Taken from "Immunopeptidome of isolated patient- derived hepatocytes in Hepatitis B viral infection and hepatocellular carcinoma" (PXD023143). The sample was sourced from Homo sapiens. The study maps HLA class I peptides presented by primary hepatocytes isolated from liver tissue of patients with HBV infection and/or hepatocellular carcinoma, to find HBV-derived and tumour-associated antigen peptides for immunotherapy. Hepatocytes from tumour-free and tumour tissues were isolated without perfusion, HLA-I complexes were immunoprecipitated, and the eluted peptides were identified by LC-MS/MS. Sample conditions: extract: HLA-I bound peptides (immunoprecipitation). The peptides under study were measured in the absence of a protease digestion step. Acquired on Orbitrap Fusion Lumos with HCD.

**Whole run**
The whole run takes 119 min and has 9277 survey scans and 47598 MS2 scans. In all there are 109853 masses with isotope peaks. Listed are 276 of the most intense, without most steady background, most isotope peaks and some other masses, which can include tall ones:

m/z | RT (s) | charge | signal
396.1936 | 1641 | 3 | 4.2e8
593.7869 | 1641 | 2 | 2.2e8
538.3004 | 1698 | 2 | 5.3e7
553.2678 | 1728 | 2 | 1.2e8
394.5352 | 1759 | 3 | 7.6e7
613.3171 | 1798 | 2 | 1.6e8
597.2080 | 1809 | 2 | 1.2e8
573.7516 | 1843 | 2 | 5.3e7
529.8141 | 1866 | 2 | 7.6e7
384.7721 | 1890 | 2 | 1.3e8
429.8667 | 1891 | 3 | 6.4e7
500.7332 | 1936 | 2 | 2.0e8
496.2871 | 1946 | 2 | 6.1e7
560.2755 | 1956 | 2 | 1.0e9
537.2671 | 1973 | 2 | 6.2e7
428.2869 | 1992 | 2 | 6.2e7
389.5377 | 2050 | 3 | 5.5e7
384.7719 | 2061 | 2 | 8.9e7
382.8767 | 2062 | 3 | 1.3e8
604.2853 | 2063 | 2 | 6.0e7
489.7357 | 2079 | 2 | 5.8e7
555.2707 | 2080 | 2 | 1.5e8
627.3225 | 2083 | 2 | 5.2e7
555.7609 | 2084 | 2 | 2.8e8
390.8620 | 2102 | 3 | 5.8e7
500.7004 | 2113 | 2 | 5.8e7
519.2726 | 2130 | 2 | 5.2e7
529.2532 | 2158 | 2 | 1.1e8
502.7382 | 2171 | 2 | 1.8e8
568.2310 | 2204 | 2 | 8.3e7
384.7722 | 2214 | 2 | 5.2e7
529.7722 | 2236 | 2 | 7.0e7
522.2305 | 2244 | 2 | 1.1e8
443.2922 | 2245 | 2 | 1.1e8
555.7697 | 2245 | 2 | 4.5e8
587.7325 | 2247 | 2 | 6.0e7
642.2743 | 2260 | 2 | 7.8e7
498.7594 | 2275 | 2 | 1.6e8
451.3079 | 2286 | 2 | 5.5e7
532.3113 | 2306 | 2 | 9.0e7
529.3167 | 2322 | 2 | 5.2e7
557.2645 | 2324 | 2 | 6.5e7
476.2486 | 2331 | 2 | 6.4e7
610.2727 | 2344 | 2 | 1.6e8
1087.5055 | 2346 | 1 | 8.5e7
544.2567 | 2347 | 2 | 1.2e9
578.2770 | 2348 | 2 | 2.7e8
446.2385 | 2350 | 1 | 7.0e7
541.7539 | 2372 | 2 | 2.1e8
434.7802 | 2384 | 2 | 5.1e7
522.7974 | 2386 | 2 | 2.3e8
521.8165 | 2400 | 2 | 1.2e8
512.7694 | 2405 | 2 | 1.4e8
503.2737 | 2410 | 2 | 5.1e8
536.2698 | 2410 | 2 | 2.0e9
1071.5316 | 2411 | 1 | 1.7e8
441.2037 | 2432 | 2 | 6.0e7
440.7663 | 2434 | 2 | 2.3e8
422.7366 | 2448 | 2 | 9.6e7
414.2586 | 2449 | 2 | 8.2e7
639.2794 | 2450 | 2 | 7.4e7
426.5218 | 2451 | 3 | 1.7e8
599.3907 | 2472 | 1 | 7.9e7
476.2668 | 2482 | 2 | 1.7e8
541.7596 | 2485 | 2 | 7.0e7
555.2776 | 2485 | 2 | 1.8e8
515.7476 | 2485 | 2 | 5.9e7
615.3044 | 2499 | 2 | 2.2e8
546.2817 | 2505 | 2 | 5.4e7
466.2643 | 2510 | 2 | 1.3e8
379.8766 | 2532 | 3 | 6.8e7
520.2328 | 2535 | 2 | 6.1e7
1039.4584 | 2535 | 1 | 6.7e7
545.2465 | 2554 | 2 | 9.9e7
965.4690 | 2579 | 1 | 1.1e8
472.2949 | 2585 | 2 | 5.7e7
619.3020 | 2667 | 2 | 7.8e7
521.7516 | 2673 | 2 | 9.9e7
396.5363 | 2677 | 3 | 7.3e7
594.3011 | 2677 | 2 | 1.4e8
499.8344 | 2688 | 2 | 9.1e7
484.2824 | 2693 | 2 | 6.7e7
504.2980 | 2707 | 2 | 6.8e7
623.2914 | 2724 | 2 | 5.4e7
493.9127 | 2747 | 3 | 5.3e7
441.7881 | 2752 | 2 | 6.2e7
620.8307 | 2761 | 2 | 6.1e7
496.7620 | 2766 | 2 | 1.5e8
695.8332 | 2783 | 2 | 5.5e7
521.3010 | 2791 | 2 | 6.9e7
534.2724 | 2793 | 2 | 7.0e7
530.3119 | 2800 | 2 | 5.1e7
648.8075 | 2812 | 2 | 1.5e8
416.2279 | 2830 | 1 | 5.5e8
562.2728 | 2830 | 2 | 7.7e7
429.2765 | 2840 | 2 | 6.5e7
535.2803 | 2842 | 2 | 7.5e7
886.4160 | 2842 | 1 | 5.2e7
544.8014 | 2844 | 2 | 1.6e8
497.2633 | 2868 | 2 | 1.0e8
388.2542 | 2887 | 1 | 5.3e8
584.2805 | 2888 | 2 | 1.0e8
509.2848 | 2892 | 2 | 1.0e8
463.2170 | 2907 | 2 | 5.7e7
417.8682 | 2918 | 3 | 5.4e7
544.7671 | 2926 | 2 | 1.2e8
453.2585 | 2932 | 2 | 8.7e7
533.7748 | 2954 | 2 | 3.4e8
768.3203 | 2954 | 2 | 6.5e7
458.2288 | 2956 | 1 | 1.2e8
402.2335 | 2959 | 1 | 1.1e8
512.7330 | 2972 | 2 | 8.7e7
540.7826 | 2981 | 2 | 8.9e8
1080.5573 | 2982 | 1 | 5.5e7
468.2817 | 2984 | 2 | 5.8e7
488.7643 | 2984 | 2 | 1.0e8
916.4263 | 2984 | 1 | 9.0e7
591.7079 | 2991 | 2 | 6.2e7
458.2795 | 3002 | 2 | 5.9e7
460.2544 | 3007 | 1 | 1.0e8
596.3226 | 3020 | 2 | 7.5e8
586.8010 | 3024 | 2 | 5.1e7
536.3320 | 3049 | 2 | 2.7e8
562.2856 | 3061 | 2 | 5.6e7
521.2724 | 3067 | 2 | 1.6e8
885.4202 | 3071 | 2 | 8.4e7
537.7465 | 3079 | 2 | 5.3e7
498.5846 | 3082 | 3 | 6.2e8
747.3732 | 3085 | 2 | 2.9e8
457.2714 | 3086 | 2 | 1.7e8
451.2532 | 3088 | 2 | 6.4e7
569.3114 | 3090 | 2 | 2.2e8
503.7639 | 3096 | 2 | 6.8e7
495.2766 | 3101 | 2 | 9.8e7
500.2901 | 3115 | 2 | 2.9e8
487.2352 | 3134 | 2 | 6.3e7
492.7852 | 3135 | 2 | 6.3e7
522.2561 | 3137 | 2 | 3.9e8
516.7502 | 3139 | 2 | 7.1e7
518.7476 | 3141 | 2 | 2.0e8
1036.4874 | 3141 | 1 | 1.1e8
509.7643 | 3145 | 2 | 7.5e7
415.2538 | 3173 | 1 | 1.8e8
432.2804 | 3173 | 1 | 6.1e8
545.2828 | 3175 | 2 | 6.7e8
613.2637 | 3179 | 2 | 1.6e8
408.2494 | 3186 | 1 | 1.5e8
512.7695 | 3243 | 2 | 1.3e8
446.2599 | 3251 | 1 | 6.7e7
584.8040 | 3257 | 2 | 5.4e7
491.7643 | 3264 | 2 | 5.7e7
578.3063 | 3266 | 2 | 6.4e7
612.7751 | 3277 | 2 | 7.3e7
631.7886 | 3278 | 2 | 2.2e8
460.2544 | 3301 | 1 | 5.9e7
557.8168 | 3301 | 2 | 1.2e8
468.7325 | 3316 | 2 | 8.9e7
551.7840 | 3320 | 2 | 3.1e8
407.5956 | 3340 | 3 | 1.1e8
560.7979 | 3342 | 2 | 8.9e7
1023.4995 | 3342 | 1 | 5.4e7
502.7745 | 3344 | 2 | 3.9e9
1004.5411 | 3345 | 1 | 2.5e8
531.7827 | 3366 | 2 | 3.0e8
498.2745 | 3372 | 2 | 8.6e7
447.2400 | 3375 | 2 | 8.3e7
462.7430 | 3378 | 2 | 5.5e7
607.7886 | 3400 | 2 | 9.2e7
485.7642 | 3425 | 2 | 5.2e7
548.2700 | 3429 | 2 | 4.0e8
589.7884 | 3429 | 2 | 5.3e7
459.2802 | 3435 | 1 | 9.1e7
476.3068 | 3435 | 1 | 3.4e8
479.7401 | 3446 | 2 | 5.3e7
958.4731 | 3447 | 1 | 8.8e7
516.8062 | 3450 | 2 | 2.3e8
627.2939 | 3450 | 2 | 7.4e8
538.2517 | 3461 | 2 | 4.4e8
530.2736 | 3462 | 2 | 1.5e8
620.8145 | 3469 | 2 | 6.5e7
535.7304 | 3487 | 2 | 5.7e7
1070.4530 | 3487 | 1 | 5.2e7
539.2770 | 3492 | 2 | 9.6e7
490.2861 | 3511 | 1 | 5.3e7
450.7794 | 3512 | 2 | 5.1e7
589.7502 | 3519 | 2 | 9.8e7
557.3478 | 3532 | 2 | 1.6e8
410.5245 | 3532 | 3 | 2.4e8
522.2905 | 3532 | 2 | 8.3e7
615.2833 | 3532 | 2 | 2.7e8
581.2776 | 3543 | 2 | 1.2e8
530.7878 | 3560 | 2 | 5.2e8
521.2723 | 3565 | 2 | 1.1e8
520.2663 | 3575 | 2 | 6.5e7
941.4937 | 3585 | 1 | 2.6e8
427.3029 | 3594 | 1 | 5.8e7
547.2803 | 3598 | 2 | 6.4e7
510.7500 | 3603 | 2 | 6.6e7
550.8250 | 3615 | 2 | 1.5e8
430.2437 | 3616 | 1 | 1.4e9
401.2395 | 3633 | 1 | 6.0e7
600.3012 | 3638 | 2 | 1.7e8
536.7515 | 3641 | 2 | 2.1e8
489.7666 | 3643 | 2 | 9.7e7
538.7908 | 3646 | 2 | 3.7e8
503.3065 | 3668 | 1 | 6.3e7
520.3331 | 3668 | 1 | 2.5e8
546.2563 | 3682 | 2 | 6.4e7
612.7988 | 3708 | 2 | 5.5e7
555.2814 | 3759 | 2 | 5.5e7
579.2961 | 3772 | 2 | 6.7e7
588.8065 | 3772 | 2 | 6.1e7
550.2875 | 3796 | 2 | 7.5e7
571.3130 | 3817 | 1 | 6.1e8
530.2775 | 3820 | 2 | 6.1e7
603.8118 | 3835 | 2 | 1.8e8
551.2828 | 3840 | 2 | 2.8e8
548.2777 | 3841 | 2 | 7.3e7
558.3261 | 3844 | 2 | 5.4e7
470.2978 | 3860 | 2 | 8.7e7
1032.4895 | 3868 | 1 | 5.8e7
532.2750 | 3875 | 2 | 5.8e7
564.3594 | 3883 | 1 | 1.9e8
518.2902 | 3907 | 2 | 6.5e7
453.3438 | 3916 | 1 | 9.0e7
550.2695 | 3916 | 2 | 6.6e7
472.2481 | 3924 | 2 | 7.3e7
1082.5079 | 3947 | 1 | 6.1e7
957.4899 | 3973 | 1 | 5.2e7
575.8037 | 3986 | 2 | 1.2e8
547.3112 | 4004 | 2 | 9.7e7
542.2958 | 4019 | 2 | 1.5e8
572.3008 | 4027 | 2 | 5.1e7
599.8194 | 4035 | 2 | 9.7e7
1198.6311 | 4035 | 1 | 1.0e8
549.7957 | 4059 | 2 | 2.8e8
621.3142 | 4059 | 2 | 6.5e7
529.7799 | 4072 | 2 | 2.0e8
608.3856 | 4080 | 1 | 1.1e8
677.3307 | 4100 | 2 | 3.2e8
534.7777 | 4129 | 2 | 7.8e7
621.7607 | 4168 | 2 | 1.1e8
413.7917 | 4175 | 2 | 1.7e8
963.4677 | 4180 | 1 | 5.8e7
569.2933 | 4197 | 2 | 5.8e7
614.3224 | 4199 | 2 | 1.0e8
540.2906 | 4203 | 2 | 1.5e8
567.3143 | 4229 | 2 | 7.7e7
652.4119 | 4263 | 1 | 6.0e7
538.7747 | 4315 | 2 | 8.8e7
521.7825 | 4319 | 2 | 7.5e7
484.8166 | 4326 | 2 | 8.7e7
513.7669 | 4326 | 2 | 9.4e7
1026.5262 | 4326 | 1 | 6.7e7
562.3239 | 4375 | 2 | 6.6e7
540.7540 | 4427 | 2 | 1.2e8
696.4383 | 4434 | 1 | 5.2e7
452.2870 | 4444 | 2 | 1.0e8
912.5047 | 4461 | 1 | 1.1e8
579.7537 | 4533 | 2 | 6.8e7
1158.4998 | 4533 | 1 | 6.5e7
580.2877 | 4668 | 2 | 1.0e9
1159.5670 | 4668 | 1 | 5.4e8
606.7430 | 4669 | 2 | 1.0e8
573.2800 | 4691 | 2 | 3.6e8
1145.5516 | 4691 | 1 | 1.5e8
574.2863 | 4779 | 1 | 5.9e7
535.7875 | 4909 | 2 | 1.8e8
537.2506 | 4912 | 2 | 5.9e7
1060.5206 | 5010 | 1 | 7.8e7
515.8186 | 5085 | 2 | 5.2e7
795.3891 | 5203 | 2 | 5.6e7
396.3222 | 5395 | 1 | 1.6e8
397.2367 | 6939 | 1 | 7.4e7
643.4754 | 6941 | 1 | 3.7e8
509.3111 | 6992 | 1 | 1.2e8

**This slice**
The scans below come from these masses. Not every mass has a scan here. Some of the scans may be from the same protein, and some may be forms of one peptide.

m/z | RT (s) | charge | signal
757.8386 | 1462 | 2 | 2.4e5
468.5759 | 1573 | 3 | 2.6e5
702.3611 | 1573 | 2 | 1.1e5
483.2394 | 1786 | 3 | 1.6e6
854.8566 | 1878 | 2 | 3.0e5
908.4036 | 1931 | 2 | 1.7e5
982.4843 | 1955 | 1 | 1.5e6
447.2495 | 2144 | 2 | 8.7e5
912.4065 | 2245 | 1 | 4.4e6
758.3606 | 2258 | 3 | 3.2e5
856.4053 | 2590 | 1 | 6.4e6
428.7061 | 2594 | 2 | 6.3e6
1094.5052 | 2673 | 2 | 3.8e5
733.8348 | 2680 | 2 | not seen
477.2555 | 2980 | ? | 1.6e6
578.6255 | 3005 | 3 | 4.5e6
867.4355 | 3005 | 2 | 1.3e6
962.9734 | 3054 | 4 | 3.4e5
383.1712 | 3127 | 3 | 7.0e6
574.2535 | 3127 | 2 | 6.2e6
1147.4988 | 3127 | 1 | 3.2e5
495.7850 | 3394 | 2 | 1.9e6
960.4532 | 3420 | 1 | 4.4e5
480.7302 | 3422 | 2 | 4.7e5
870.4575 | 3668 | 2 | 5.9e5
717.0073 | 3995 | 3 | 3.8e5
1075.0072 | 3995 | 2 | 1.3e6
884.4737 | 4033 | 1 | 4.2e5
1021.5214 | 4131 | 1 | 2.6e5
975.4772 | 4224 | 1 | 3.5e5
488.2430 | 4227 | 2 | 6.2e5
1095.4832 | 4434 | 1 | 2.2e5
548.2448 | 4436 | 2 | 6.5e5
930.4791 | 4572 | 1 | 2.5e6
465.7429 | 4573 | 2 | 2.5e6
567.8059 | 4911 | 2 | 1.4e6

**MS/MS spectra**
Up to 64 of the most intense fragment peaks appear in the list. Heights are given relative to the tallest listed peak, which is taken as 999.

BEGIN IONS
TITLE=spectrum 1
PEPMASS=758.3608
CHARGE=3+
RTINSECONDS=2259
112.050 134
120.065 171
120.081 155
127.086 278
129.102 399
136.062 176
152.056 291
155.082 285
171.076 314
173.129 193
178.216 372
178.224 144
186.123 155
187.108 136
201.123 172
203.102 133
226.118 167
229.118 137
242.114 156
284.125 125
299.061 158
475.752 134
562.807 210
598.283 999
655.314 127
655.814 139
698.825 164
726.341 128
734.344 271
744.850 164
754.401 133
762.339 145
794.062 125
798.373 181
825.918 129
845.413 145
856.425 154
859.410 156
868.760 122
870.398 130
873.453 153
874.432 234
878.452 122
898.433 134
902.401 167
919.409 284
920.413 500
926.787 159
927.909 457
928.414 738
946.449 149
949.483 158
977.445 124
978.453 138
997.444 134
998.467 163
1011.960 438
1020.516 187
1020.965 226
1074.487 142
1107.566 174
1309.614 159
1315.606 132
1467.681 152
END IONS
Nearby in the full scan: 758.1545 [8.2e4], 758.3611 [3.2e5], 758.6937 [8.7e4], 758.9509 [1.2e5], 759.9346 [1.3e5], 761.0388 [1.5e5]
Possible peptides:
- RKGGSYTQAASSDSAQGSDVSLT, probability 99%
Source protein: HLA class I histocompatibility antigen, A alpha chain (HLA-A, P04439)
Marked peaks: 928.414: b19^2+ isotope | 927.909: b19^2+ | 1011.960: b21-H2O^2+ | 734.344: b15^2+ | 1020.965: b21^2+ | 1020.516: b10 | 798.373: b16^2+ | 120.065: y1 | 698.825: b14^2+ | 1309.614: b13 | 949.483: b9 | 859.410: y9-H2O | 1467.681: b15 | 946.449: y10-H2O | 655.814: b13^2+ isotope | 870.398: b18^2+ | 655.314: b13^2+ | 977.445: b20^2+ | 878.452: b8

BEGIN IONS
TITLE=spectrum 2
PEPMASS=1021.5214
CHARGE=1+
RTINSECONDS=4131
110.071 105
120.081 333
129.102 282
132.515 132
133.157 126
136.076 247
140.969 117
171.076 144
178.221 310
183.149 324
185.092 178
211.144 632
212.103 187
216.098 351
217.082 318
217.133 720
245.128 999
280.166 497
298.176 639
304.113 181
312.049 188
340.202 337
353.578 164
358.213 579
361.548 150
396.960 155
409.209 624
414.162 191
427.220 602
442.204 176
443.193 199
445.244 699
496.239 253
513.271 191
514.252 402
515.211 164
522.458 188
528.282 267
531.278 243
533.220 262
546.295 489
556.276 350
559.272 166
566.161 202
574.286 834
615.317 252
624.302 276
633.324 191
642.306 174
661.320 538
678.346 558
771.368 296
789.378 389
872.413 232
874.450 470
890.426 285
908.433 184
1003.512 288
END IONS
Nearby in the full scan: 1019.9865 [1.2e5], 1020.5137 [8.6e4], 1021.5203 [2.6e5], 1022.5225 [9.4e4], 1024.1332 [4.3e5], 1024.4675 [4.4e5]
Possible peptides:
- FPLSESQTL, probability 99%
Source protein: GON-4-like protein (GON4L, Q3T8J9) (or a close relative)
Marked peaks: 245.128: b2 | 574.286: b5 | 217.133: a2 | 445.244: b4 | 298.176: internal-PLS | 427.220: internal-PLSE | 358.213: b3 | 661.320: b6 | 280.166: internal-PLS-H2O | 546.295: a5 | 874.450: y8 | 514.252: internal-PLSES | 789.378: b7 | 556.276: b5-H2O | 120.081: Imm-F | 771.368: b7-H2O | 1003.512: p-H2O | 890.426: b8 | 872.413: b8-H2O | 633.324: a6 | 304.113: internal-SES | 642.306: internal-PLSESQ | 559.272: y5-H2O

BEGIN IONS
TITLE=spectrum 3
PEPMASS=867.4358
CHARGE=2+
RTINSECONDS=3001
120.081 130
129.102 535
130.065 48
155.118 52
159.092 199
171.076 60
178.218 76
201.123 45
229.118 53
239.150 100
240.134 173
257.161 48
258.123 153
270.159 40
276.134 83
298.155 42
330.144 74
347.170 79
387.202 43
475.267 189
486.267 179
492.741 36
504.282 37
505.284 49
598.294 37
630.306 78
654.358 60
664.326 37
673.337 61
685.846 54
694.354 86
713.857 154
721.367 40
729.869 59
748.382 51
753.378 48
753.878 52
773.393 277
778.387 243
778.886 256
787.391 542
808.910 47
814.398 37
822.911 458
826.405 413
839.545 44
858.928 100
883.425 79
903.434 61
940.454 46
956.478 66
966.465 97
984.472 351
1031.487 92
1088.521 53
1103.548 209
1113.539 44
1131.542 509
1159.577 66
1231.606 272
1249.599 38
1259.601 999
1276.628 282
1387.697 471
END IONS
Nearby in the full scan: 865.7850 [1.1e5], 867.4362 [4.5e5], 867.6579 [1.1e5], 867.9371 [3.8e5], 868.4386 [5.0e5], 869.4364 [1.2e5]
Possible peptides:
- VETRPAGDGTFQKWAA, probability 99%
Source protein: HLA class I histocompatibility antigen, A alpha chain (HLA-A, P04439) (or a close relative)
Marked peaks: 1259.601: b12 | 787.391: b14^2+ | 1131.542: b11 | 1387.697: b13 | 822.911: b15^2+ | 826.405: b8 | 984.472: b10 | 1231.606: a12 | 778.886: b14-H2O^2+ isotope | 778.387: b14-H2O^2+ | 1103.548: a11 | 159.092: Imm-W | 475.267: y4 | 486.267: b4 | 258.123: internal-WA | 120.081: Imm-F | 858.928: p-NH3^2+ | 966.465: b10-H2O | 694.354: b13^2+ | 276.134: internal-FQ | 883.425: b9 | 347.170: y3 | 630.306: b12^2+ | 956.478: a10 | 654.358: b6 | 229.118: b2 | 753.878: y14^2+ isotope | 257.161: internal-QK | 753.378: y14^2+ | 201.123: a2 | 1113.539: b11-H2O | 814.398: b15-NH3^2+ | 492.741: b10^2+

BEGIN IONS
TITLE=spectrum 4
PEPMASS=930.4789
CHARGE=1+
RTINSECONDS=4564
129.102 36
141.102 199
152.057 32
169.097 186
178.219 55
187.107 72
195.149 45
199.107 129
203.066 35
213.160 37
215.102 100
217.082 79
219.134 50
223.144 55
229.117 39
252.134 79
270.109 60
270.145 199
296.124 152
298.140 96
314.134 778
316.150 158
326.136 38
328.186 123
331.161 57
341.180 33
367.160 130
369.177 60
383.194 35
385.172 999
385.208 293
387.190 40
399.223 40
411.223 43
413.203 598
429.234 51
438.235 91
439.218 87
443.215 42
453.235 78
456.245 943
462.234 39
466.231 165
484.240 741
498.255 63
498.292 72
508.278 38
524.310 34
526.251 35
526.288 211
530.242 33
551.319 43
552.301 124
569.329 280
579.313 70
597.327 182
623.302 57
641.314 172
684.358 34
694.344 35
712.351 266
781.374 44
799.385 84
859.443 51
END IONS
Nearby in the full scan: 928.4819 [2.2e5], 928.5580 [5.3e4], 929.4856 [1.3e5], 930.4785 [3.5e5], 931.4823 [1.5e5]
Possible peptides:
- APTDVLDSL, probability 99%
Source protein: Fermitin family homolog 3 (FERMT3, Q86UX7)
Marked peaks: 385.172: b4 | 456.245: a5 | 314.134: internal-PTD | 484.240: b5 | 413.203: internal-PTDV | 569.329: a6 | 712.351: b7 | 526.288: internal-PTDVL | 270.145: b3 | 141.102: a2 | 169.097: b2 | 597.327: b6 | 641.314: internal-PTDVLD | 466.231: b5-H2O | 316.150: y3-H2O | 296.124: internal-PTD-H2O | 367.160: b4-H2O | 328.186: internal-DVL | 799.385: b8 | 579.313: b6-H2O | 429.234: y4-H2O | 859.443: y8 | 219.134: y2 | 781.374: b8-H2O | 443.215: internal-DVLD | 694.344: b7-H2O | 684.358: a7

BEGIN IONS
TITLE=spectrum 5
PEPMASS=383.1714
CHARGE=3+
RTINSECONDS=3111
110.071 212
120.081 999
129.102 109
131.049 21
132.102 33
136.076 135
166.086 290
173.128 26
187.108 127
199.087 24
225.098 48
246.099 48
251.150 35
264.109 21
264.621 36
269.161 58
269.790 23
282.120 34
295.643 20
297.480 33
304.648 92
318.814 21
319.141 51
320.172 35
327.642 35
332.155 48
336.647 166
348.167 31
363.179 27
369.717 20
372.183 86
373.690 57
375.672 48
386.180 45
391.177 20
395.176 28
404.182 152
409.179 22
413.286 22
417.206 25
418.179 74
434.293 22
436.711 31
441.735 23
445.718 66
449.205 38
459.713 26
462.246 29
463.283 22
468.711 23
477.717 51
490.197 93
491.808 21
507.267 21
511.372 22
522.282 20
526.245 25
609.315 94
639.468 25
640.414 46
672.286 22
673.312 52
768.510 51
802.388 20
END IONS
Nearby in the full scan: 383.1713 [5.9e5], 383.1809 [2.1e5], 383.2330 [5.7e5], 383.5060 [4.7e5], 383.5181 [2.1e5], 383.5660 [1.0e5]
Possible peptides:
- GSHSM[Oxidation]RYFF, probability 99%
Source protein: HLA class I histocompatibility antigen, A alpha chain (HLA-A, P04439)
Marked peaks: 120.081: Imm-F | 166.086: y1 | 110.071: Imm-H | 336.647: b6^2+ | 136.076: Imm-Y | 418.179: b7^2+ | 225.098: internal-SH | 320.172: internal-RY | 327.642: b6-H2O^2+ | 282.120: b3 | 672.286: b6 | 264.109: b3-H2O | 391.177: internal-SM[Oxidation]R | 802.388: y6-CH4SO

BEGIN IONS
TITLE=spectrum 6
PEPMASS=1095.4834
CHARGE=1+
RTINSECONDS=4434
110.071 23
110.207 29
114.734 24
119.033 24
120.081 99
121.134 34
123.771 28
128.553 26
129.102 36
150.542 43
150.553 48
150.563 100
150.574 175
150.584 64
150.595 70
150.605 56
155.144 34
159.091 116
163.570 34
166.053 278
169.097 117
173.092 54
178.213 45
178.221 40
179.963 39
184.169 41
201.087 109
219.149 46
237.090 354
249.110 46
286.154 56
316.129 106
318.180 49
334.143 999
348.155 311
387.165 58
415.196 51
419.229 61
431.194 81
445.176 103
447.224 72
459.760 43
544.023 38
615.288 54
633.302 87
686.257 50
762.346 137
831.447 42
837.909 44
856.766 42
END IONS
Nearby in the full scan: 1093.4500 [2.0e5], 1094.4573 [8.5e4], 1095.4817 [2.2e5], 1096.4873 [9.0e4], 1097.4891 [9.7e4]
Possible peptides:
- EAFVWEPAM[Oxidation], probability 99%
Source protein: T-complex protein 1 subunit eta (CCT7, Q99832)
Marked peaks: 334.143: y3 | 237.090: y2 | 348.155: b3 | 166.053: y1 | 762.346: b6 | 169.097: internal-PA | 159.091: Imm-W | 201.087: b2 | 316.129: y3-H2O | 445.176: y4-H2O | 120.081: Imm-F | 633.302: b5 | 447.224: b4 | 419.229: a4 | 286.154: internal-VW | 173.092: a2 | 615.288: b5-H2O | 415.196: internal-VWE | 318.180: internal-AFV

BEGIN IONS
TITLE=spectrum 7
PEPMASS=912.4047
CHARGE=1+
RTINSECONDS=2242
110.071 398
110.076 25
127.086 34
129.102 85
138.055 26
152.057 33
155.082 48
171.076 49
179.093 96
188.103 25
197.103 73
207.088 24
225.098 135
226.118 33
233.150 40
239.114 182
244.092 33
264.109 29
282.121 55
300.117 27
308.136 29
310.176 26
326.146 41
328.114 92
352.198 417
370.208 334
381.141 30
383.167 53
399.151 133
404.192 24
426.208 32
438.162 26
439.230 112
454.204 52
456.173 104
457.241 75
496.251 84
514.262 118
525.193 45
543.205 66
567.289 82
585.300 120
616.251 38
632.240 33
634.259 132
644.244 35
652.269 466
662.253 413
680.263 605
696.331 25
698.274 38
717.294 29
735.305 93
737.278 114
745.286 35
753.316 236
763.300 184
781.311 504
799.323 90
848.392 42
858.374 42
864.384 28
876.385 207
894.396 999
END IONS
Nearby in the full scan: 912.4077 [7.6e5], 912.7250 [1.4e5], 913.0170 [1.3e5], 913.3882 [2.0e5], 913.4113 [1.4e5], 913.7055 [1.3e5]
Possible peptides:
- [Gln->pyro-Glu]-QSEAGSHTI, probability 50%
- [Gln->pyro-Glu]-QSEAGSHTL, probability 50%
The sequence fits with Ile and with Leu.
Source protein: HLA class I histocompatibility antigen, A alpha chain (HLA-A, P04439) (or a close relative)
Marked peaks (top candidate): 894.396: p-H2O | 680.263: b7 | 781.311: b8 | 652.269: a7 | 352.198: y3-H2O | 662.253: b7-H2O | 110.071: Imm-H | 370.208: y3 | 753.316: a8 | 763.300: b8-H2O | 239.114: internal-HT | 225.098: internal-SH | 399.151: b4 | 585.300: y6 | 514.262: y5 | 439.230: y4-H2O | 456.173: b5 | 328.114: b3 | 496.251: y5-H2O | 567.289: y6-H2O | 457.241: y4 | 197.103: internal-SH-CO | 543.205: b6 | 282.121: internal-GSH | 383.167: internal-GSHT | 171.076: a2 | 525.193: b6-H2O | 326.146: internal-SHT | 233.150: y2 | 381.141: b4-H2O | 264.109: internal-GSH-H2O | 308.136: internal-SHT-H2O | 300.117: a3 | 438.162: b5-H2O | 696.331: y7-H2O | 207.088: internal-SH-H2O

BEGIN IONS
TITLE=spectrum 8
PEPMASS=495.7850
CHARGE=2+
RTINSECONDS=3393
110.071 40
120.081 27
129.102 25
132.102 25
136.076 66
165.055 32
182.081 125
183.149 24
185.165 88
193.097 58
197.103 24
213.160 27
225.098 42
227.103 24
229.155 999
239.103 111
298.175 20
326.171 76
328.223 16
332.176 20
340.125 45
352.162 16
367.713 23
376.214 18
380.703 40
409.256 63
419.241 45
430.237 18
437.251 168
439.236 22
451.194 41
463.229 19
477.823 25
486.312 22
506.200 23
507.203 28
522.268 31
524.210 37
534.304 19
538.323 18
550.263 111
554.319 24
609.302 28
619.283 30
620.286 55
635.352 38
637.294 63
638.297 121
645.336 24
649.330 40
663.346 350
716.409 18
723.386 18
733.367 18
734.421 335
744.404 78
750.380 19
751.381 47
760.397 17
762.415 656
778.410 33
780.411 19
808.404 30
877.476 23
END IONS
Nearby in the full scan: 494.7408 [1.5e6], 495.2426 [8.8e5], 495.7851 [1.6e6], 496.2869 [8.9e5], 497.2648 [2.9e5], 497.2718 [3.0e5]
Possible peptides:
- LVSHPEVPL, probability 99%
Source protein: 2-aminomuconic semialdehyde dehydrogenase (ALDH8A1, Q9H2A2)
Marked peaks: 229.155: y2 | 762.415: b7 | 663.346: b6 | 734.421: a7 | 437.251: b4 | 185.165: a2 | 744.404: b7-H2O | 326.171: internal-PEV | 409.256: a4 | 419.241: b4-H2O | 451.194: internal-SHPE | 110.071: Imm-H | 380.703: y7-H2O^2+ | 635.352: a6 | 778.410: y7 | 213.160: b2 | 132.102: y1 | 645.336: b6-H2O | 554.319: y5 | 227.103: internal-PE | 877.476: y8 | 332.176: b6^2+ | 534.304: b5 | 463.229: internal-HPEV | 430.237: b8^2+ | 760.397: y7-H2O | 328.223: y3
Apparently also in the isolation window: HSDPSILGY (2+), giving 182.081: y1 | 225.098: b2 | 239.103: y2 | 340.125: b3 | 524.210: b5 | 637.294: b6 | 750.380: b7

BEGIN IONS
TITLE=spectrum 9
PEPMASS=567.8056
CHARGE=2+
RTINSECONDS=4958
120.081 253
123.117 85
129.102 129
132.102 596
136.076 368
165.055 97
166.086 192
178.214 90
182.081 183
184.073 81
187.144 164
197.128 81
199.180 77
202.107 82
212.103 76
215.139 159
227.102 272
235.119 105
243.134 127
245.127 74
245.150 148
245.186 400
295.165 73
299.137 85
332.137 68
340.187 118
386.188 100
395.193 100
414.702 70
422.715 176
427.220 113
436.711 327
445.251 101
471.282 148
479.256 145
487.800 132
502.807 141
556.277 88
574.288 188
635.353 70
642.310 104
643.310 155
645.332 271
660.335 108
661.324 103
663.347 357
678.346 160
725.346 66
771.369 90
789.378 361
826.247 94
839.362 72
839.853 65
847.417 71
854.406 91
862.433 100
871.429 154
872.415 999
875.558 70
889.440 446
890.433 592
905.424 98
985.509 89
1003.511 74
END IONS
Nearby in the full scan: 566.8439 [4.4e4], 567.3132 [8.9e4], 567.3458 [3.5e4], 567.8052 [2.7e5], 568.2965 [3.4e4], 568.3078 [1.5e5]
Against scan 2, the neutral mass is about 113.08 Da heavier. Shared peaks include that scan's b2, b4, b5, b6, b7 and b8.
Possible peptides:
- FPLSESQTLL, probability 98%
Source protein: GON-4-like protein (GON4L, Q3T8J9) (or a close relative)
Marked peaks: 872.415: b8-H2O | 132.102: y1 | 890.433: b8 | 245.186: y2 | 789.378: b7 | 120.081: Imm-F | 574.288: b5 | 643.310: b6-H2O | 427.220: internal-PLSE | 642.310: internal-PLSESQ | 661.324: b6 | 445.251: b4 | 862.433: a8 | 771.369: b7-H2O | 985.509: b9-H2O | 556.277: b5-H2O | 1003.511: b9 | 245.127: b2

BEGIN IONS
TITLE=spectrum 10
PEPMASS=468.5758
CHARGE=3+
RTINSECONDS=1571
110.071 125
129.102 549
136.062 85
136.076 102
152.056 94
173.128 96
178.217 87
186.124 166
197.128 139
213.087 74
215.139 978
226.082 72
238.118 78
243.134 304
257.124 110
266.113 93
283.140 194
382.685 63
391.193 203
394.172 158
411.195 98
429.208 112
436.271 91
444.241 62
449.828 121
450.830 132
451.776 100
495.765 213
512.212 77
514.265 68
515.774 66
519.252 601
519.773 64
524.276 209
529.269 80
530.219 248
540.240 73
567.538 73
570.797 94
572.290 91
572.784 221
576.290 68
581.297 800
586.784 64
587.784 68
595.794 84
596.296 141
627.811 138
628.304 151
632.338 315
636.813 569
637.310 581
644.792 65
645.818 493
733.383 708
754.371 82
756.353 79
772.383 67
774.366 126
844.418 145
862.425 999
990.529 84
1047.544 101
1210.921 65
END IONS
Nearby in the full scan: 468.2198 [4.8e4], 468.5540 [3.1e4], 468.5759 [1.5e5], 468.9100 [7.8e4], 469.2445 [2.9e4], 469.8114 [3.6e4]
Possible peptides:
- LENGKETLQRTD, probability 99%
Source protein: HLA class I histocompatibility antigen, A alpha chain (HLA-A, P04439)
Marked peaks: 862.425: y7 | 215.139: a2 | 581.297: y10^2+ | 733.383: y6 | 519.252: y4 | 637.310: y11-NH3^2+ | 636.813: y11-H2O^2+ | 645.818: y11^2+ | 632.338: y5 | 243.134: b2 | 572.784: y10-NH3^2+ | 495.765: y8^2+ | 524.276: y9^2+ | 391.193: y3 | 186.124: internal-GK | 844.418: y7-H2O | 429.208: internal-ENGK | 1047.544: y9 | 572.290: y10-H2O^2+ | 990.529: y8 | 754.371: b7-H2O | 772.383: b7

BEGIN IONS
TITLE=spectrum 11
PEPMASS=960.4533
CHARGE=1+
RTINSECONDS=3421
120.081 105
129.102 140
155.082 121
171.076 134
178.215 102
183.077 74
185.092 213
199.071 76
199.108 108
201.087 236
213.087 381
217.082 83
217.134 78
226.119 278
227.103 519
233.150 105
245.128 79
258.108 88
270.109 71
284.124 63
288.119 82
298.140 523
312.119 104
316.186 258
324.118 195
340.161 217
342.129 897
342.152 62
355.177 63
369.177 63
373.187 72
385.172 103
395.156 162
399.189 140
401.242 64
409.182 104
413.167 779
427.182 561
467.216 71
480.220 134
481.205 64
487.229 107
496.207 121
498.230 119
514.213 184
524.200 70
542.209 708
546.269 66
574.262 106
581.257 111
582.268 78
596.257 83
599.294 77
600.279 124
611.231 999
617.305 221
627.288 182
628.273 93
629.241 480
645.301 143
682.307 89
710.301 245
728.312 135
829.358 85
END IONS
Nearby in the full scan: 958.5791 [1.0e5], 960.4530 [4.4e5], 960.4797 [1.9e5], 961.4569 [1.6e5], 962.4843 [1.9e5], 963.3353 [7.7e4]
Possible peptides:
- DPEAESVTL, probability 99%
Source protein: Fermitin family homolog 3 (FERMT3, Q86UX7)
Marked peaks: 611.231: b6-H2O | 342.129: b3 | 413.167: b4 | 542.209: b5 | 427.182: internal-PEAE | 298.140: internal-PEA | 227.103: internal-PE | 629.241: b6 | 213.087: b2 | 710.301: b7-H2O | 201.087: internal-EA | 185.092: a2 | 514.213: a5 | 395.156: b4-H2O | 728.312: b7 | 199.108: internal-PE-CO | 233.150: y2 | 385.172: a4 | 829.358: b8 | 217.082: internal-ES | 288.119: internal-AES | 199.071: internal-ES-H2O | 183.077: internal-EA-H2O | 270.109: internal-AES-H2O | 524.200: b5-H2O | 401.242: y4-H2O

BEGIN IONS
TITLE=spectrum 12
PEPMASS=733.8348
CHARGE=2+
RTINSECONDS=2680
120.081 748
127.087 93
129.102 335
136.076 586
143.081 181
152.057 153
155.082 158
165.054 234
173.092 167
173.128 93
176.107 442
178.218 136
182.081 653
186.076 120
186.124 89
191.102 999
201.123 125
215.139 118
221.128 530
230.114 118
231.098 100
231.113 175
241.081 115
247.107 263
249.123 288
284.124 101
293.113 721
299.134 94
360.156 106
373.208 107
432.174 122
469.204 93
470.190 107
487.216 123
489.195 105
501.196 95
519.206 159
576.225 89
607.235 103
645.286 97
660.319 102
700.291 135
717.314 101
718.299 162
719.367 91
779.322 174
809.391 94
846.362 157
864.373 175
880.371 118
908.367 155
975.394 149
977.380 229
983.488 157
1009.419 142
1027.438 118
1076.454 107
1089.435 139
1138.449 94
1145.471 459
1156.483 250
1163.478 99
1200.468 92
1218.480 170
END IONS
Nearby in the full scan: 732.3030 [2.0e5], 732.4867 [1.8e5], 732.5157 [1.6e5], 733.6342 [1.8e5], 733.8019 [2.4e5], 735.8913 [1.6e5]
Possible peptides:
- AASSDSAQGSDVSLTA, probability 99%
Source protein: HLA class I histocompatibility antigen, A alpha chain (HLA-A, P04439)
Marked peaks: 191.102: y2 | 1145.471: b13-H2O | 977.380: b11 | 143.081: b2 | 173.092: y2-H2O | 718.299: b8 | 519.206: b6 | 700.291: b8-H2O | 432.174: b5 | 230.114: b3 | 1076.454: b12 | 373.208: y4-H2O | 1163.478: b13 | 501.196: b6-H2O | 299.134: b4-H2O

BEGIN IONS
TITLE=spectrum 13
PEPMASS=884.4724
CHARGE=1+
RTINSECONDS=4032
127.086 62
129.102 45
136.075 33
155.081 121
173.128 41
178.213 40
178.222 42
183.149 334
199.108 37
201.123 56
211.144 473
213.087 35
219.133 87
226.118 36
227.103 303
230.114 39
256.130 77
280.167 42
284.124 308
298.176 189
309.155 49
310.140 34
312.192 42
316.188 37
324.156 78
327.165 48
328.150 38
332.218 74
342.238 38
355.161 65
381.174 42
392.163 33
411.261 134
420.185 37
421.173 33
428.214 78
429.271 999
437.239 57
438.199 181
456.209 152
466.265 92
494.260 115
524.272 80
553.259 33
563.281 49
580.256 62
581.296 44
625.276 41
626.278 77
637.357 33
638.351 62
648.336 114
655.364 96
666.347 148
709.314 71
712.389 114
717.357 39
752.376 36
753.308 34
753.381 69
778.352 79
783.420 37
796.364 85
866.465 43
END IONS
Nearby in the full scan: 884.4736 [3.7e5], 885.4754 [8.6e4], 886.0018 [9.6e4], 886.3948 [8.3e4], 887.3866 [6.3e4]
Possible peptides:
- TAGPEPLSL, probability 99%
Source protein: Striatin-4 (STRN4, Q9NRL3)
Marked peaks: 429.271: y4 | 284.124: internal-GPE | 298.176: internal-PLS | 438.199: b5-H2O | 456.209: b5 | 666.347: b7 | 411.261: y4-H2O | 648.336: b7-H2O | 712.389: y7 | 655.364: y6 | 219.133: y2 | 524.272: internal-PEPLS | 428.214: a5 | 324.156: internal-PEP | 332.218: y3 | 753.381: b8 | 355.161: internal-AGPE | 638.351: a7 | 437.239: internal-PEPL | 201.123: y2-H2O | 309.155: b4-H2O | 327.165: b4 | 866.465: p-H2O | 381.174: internal-GPEP | 280.167: internal-PLS-H2O | 230.114: b3 | 783.420: y8 | 226.118: internal-AGP | 637.357: y6-H2O | 553.259: b6

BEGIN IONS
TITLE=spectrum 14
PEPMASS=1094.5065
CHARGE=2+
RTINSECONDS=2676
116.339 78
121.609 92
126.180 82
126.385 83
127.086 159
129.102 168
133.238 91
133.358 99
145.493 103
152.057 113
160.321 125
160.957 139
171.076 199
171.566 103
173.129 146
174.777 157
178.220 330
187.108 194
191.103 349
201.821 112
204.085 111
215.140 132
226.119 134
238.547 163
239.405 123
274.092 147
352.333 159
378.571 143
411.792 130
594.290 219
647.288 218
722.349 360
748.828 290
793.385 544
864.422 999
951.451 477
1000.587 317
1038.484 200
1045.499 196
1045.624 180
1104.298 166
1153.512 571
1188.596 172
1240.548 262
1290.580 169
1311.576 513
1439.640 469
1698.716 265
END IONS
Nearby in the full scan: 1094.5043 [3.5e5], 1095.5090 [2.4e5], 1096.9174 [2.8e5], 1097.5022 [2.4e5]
Against scan 12, this peptide measures about 721.34 Da heavier. Shared peaks include scan 12's y2. Shifted by that mass: scan 12's b2 to 864.422 (b9 here), b3 to 951.451 (b10 here), b5 to 1153.512 (b12 here), b6 to 1240.548 (b13 here), b8 to 1439.640 (b15 here).
Possible peptides:
- KGGSYTQAASSDSAQGSDVSLTA, probability 99%
Source protein: HLA class I histocompatibility antigen, A alpha chain (HLA-A, P04439)
Marked peaks: 864.422: b9 | 1153.512: b12 | 793.385: b8 | 1311.576: b14 | 951.451: b10 | 1439.640: b15 | 722.349: b7 | 191.103: y2 | 748.828: b16^2+ | 1698.716: b18 | 1240.548: b13 | 594.290: b6 | 647.288: b14-H2O^2+ | 1038.484: b11 | 187.108: internal-VS | 226.119: b3-NH3 | 215.140: internal-LT

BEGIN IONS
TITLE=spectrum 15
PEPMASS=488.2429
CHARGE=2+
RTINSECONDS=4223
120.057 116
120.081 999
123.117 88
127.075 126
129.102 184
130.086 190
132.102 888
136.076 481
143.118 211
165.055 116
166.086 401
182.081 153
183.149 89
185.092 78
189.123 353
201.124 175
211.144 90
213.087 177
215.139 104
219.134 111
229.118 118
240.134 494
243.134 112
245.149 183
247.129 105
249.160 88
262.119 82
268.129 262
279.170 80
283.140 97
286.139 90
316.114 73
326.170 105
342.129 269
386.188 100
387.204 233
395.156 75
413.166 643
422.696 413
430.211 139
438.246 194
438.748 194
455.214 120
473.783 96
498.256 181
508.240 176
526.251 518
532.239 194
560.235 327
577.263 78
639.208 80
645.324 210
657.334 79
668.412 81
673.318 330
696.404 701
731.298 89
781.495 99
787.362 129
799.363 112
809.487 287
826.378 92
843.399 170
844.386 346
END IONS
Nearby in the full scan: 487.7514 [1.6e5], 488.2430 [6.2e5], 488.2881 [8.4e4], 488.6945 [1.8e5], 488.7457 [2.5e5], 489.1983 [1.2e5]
Possible peptides:
- IPDEAFNGL, probability 99%
Source protein: Extracellular matrix protein 2 (ECM2, O94769)
Marked peaks: 120.081: Imm-F | 132.102: y1 | 413.166: internal-PDEA | 526.251: b5 | 189.123: y2 | 844.386: b8 | 673.318: b6 | 560.235: internal-PDEAF | 342.129: internal-PDE | 645.324: a6 | 498.256: a5 | 508.240: b5-H2O | 787.362: b7 | 455.214: b4 | 326.170: b3 | 826.378: b8-H2O | 211.144: b2 | 286.139: y3-NH3 | 183.149: a2 | 316.114: internal-DEA

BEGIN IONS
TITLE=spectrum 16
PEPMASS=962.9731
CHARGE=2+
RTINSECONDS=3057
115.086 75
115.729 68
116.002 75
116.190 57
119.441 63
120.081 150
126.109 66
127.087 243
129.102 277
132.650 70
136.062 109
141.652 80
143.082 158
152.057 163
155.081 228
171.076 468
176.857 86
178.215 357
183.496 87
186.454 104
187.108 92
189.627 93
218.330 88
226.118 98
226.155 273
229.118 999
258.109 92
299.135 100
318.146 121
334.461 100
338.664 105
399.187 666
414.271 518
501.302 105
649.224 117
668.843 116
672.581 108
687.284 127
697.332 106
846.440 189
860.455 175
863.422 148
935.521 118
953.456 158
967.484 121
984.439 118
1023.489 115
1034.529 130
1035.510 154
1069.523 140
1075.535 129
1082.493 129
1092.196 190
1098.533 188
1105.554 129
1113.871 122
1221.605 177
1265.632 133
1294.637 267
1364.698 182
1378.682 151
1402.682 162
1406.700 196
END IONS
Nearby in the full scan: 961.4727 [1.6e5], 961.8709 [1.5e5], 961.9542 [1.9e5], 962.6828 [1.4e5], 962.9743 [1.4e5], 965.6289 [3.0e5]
Possible peptides: not identified

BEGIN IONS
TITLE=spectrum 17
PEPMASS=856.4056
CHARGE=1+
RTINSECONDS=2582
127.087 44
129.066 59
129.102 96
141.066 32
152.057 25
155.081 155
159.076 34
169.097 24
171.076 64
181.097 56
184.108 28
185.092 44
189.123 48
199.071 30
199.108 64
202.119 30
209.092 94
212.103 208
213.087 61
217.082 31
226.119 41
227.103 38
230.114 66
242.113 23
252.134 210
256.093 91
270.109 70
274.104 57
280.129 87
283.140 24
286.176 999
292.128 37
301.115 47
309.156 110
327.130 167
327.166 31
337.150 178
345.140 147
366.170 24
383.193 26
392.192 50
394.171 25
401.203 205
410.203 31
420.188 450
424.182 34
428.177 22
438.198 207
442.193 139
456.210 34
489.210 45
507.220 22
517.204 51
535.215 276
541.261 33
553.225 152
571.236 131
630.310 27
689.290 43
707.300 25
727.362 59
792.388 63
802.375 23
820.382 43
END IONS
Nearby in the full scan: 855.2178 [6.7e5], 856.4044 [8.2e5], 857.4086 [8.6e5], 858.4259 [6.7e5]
Possible peptides:
- EPAGTDPGL, probability 99%
Source protein: Fermitin family homolog 3 (FERMT3, Q86UX7)
Marked peaks: 286.176: y3 | 212.103: internal-AGT-H2O | 438.198: b5-H2O | 401.203: y4 | 337.150: b4-H2O | 553.225: b6-H2O | 345.140: internal-AGTD | 442.193: internal-PAGTD | 571.236: b6 | 256.093: internal-GTD-H2O | 270.109: internal-DPG | 230.114: internal-AGT | 199.108: a2 | 727.362: y8 | 274.104: internal-GTD | 189.123: y2 | 226.119: internal-PAG | 227.103: b2 | 456.210: b5 | 541.261: y6-H2O | 327.166: internal-PAGT | 630.310: y7 | 383.193: y4-H2O | 707.300: b8-H2O

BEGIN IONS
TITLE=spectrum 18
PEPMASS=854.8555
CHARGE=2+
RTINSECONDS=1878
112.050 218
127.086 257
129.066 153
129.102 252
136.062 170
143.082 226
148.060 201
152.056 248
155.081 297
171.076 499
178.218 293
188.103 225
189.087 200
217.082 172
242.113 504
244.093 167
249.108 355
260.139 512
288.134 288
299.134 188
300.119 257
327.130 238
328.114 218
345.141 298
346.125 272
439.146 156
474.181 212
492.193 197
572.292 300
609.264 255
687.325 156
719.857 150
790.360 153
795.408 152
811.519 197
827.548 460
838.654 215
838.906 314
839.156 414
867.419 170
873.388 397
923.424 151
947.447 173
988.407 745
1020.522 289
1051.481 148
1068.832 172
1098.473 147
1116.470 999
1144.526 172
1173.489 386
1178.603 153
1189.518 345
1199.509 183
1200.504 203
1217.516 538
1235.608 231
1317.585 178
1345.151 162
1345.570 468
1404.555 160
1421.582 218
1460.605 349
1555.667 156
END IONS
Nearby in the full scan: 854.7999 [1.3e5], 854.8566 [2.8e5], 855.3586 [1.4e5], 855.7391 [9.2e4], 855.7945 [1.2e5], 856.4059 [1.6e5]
Possible peptides:
- TWQRDGEDQTQDTE, probability 99%
Source protein: HLA class I histocompatibility antigen, A alpha chain (HLA-A, P04439) (or a close relative)
Marked peaks: 1116.470: b9 | 988.407: b8 | 1217.516: b10 | 260.139: a2 | 1345.570: b11 | 873.388: b7 | 249.108: y2 | 1460.605: b12 | 1189.518: a10 | 572.292: b4 | 345.141: internal-DQT | 288.134: b2 | 346.125: y3-H2O | 609.264: b10^2+ | 327.130: internal-DQT-H2O | 1421.582: y12 | 474.181: y4-H2O | 1200.504: b10-NH3 | 148.060: y1 | 189.087: internal-DT-CO | 492.193: y4 | 1199.509: b10-H2O | 1317.585: a11 | 217.082: internal-DT | 244.093: internal-DQ | 1404.555: y12-NH3 | 687.325: b5 | 1098.473: b9-H2O

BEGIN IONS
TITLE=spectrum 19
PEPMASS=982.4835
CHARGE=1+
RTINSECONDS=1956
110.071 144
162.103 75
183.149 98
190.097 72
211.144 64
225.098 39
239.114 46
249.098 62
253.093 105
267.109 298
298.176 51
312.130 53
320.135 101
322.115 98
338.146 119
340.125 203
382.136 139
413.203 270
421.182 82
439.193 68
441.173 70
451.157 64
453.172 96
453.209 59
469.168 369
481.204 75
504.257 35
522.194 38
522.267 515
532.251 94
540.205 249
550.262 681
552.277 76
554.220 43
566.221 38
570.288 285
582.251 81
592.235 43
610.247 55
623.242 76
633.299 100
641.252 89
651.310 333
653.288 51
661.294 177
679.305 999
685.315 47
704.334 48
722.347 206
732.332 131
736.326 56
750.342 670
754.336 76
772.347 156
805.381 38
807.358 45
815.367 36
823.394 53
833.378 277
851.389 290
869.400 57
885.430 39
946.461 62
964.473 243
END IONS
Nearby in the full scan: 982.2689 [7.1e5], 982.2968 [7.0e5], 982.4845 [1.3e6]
Possible peptides:
- PISDHEATL, probability 50%
- PLSDHEATL, probability 50%
The sequence fits with Ile and with Leu.
Source protein: HLA class I histocompatibility antigen, A alpha chain (HLA-A, P04439) (or a close relative)
Marked peaks (top candidate): 679.305: b6 | 550.262: b5 | 750.342: b7 | 522.267: a5 | 469.168: internal-SDHE | 651.310: a6 | 267.109: internal-HE | 851.389: b8 | 570.288: y5 | 833.378: b8-H2O | 413.203: b4 | 964.473: p-H2O | 722.347: a7 | 340.125: internal-SDH | 661.294: b6-H2O | 772.347: y7 | 110.071: Imm-H | 382.136: internal-DHE | 732.332: b7-H2O | 338.146: internal-HEA | 253.093: internal-DH | 320.135: internal-HEA-H2O | 322.115: internal-SDH-H2O | 183.149: a2 | 453.172: internal-DHEA | 532.251: b5-H2O | 754.336: y7-H2O | 552.277: y5-H2O | 439.193: internal-HEAT | 211.144: b2 | 249.098: internal-HE-H2O | 453.209: internal-ISDH | 823.394: a8 | 298.176: b3 | 685.315: y6 | 239.114: internal-HE-CO | 225.098: internal-DH-CO | 885.430: y8

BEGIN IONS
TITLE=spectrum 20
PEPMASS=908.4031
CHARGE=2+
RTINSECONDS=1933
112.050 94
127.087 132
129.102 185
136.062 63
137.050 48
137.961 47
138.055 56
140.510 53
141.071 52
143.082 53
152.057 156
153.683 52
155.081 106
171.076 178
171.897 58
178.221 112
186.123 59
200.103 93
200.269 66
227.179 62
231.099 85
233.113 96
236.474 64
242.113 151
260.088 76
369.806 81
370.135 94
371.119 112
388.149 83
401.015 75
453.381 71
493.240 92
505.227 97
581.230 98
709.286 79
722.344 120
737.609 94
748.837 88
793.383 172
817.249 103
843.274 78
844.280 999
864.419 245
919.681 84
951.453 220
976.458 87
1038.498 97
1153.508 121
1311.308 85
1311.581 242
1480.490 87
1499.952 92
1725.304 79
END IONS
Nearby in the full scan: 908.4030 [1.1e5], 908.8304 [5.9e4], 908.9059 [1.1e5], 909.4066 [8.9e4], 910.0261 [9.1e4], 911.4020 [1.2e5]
Compared with scan 14, this peptide measures about 372.21 Da lighter. The peaks in common include scan 14's b7, b8, b9, b10, b12, b14 and b16^2+.
Possible peptides:
- KGGSYTQAASSDSAQGSDV, probability 99%
Source protein: HLA class I histocompatibility antigen, A alpha chain (HLA-A, P04439)
Marked peaks: 864.419: b9 | 1311.581: b14 | 951.453: b10 | 793.383: b8 | 1153.508: b12 | 722.344: b7 | 505.227: y5 | 233.113: y2 | 493.240: b5 | 748.837: b16^2+ | 388.149: internal-QGSD | 260.088: internal-GSD | 186.123: b2

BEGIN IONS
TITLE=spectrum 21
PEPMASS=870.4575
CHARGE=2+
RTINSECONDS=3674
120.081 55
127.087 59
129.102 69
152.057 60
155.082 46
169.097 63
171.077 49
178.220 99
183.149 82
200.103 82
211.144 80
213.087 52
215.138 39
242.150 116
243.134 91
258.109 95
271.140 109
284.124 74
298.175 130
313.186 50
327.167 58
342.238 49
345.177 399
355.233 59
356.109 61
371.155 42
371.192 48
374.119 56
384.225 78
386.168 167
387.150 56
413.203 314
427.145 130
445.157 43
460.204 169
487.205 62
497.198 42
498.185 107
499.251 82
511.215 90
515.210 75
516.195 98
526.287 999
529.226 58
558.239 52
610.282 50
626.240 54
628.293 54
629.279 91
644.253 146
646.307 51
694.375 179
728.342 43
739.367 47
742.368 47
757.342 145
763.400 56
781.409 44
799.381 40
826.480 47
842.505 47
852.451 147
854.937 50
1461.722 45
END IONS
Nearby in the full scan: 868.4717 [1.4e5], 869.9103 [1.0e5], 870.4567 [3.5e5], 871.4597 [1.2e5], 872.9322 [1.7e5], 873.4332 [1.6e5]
Possible peptides: no confident match
Part of the spectrum fits: LPSLDPASA (1+), giving 211.144: b2 | 298.175: b3 | 345.177: y4 | 460.204: y5 | 526.287: b5 | 694.375: b7 | 781.409: b8

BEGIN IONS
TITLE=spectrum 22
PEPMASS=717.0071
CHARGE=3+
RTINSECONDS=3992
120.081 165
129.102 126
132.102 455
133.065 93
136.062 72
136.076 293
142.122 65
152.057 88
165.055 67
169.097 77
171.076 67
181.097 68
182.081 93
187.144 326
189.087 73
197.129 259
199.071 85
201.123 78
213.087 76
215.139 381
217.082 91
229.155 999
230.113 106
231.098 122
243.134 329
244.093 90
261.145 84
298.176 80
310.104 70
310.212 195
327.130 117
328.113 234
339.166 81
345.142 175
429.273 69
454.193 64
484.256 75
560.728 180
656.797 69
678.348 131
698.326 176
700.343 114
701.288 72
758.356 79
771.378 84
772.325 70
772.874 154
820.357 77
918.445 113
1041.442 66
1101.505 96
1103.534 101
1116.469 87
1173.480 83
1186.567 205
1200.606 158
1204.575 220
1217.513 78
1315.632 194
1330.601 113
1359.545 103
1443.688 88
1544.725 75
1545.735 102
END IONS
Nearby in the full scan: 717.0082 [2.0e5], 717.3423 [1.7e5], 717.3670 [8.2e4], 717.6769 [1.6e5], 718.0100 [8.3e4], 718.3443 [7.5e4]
Possible peptides:
- ITLTWQRDGEDQTQDTEL, probability 90%
Source protein: HLA class I histocompatibility antigen, A alpha chain (HLA-A, P04439) (or a close relative)
Marked peaks: 132.102: y1 | 215.139: b2 | 243.134: y2-H2O | 187.144: a2 | 197.129: b2-H2O | 310.212: b3-H2O | 1315.632: b11 | 345.142: internal-DQT | 1200.606: b10 | 772.874: b13^2+ | 327.130: internal-DQT-H2O | 1545.735: b13 isotope | 1443.688: b12 | 261.145: y2 | 1544.725: b13 | 429.273: b4

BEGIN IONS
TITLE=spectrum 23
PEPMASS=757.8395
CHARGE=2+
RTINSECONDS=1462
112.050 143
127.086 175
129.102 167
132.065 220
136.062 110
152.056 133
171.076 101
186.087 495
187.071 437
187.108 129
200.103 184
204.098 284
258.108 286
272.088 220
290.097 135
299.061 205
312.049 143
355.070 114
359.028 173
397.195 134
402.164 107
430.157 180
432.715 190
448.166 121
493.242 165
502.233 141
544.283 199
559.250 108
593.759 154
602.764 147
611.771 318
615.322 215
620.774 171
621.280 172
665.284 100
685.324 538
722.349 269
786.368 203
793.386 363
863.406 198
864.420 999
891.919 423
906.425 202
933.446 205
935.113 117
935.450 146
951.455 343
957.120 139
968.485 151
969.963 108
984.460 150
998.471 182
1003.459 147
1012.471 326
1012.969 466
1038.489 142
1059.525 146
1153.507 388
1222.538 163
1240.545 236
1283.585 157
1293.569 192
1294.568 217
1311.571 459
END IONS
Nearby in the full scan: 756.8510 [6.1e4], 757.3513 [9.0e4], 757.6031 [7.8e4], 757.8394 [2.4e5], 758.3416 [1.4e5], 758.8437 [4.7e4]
Against scan 20, this peptide measures about 301.13 Da lighter. Recurring here: that scan's b5, b7, b8, b9, b10, b12 and b14. Shifted by that mass: scan 20's y5 to 204.098 (y2 here).
Possible peptides:
- KGGSYTQAASSDSAQG, probability 99%
Source protein: HLA class I histocompatibility antigen, A alpha chain (HLA-A, P04439)
Marked peaks: 864.420: b9 | 186.087: y2-H2O | 1311.571: b14 | 187.071: y2-NH3 | 1153.507: b12 | 793.386: b8 | 951.455: b10 | 611.771: b13-H2O^2+ | 258.108: y3-NH3 | 204.098: y2 | 722.349: b7 | 1240.545: b13 | 272.088: internal-SSD-H2O | 1294.568: b14-NH3 | 933.446: b10-H2O | 1293.569: b14-H2O | 432.715: b9^2+ | 200.103: internal-QA | 621.280: b13^2+ isotope | 620.774: b13^2+ | 493.242: b5 | 1222.538: b13-H2O | 1283.585: a14 | 1038.489: b11 | 290.097: internal-SSD | 397.195: b8^2+ | 402.164: internal-DSAQ

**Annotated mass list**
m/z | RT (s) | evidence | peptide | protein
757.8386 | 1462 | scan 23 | KGGSYTQAASSDSAQG | HLA-A
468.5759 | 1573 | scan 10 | LENGKETLQRTD | HLA-A
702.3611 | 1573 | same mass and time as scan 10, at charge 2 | LENGKETLQRTD | HLA-A
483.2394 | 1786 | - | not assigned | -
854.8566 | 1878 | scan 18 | TWQRDGEDQTQDTE | HLA-A (or a close relative)
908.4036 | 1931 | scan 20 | KGGSYTQAASSDSAQGSDV | HLA-A
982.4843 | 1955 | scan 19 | PISDHEATL (I or L uncertain) | HLA-A (or a close relative)
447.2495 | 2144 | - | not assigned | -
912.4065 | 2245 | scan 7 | [Gln->pyro-Glu]-QSEAGSHTI (I or L uncertain) | HLA-A (or a close relative)
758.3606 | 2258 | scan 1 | RKGGSYTQAASSDSAQGSDVSLT | HLA-A
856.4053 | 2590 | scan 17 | EPAGTDPGL | FERMT3
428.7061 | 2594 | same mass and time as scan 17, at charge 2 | EPAGTDPGL | FERMT3
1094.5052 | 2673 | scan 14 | KGGSYTQAASSDSAQGSDVSLTA | HLA-A
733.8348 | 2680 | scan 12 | AASSDSAQGSDVSLTA | HLA-A
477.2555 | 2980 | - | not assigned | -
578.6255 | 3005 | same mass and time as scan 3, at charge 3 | VETRPAGDGTFQKWAA | HLA-A (or a close relative)
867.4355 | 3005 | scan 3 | VETRPAGDGTFQKWAA | HLA-A (or a close relative)
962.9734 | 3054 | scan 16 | not assigned | -
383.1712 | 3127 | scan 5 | GSHSM[Oxidation]RYFF | HLA-A
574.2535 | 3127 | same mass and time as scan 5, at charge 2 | GSHSM[Oxidation]RYFF | HLA-A
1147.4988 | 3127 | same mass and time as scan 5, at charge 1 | GSHSM[Oxidation]RYFF | HLA-A
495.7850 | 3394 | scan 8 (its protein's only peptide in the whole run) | LVSHPEVPL | ALDH8A1 (rests on one peptide)
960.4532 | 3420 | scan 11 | DPEAESVTL | FERMT3
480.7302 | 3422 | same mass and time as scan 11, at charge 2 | DPEAESVTL | FERMT3
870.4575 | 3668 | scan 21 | not assigned | -
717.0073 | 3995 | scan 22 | ITLTWQRDGEDQTQDTEL | HLA-A (or a close relative)
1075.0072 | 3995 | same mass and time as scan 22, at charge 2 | ITLTWQRDGEDQTQDTEL | HLA-A (or a close relative)
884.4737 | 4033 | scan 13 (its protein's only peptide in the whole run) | TAGPEPLSL | STRN4 (rests on one peptide)
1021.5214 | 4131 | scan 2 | FPLSESQTL | GON4L (or a close relative)
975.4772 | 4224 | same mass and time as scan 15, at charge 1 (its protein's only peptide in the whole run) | IPDEAFNGL | ECM2 (rests on one peptide)
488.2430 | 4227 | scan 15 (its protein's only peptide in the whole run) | IPDEAFNGL | ECM2 (rests on one peptide)
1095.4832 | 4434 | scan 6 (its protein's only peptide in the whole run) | EAFVWEPAM[Oxidation] | CCT7 (rests on one peptide)
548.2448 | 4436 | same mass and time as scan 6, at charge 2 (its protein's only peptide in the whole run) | EAFVWEPAM[Oxidation] | CCT7 (rests on one peptide)
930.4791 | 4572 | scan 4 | APTDVLDSL | FERMT3
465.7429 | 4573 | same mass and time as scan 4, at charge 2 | APTDVLDSL | FERMT3
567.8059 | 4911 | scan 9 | FPLSESQTLL | GON4L (or a close relative)

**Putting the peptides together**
- Scans 1, 3, 5, 7, 10, 12, 14, 18, 19, 20, 22 and 23: 12 peptides of HLA class I histocompatibility antigen, A alpha chain (HLA-A, P04439). These scans cover residues 25-33, 111-119, 196-207, 217-225, 237-270 and 339-362 of its 365 residues. 5 of the peptides could also come from a close relative.
- Scans 2 and 9: 2 peptides of GON-4-like protein (GON4L, Q3T8J9). These scans cover residues 1083-1092 of its 2241 residues. Each could also come from a close relative.
- Scans 4, 11 and 17: 3 peptides of Fermitin family homolog 3 (FERMT3, Q86UX7). These scans cover residues 26-34, 312-320 and 338-346 of its 667 residues.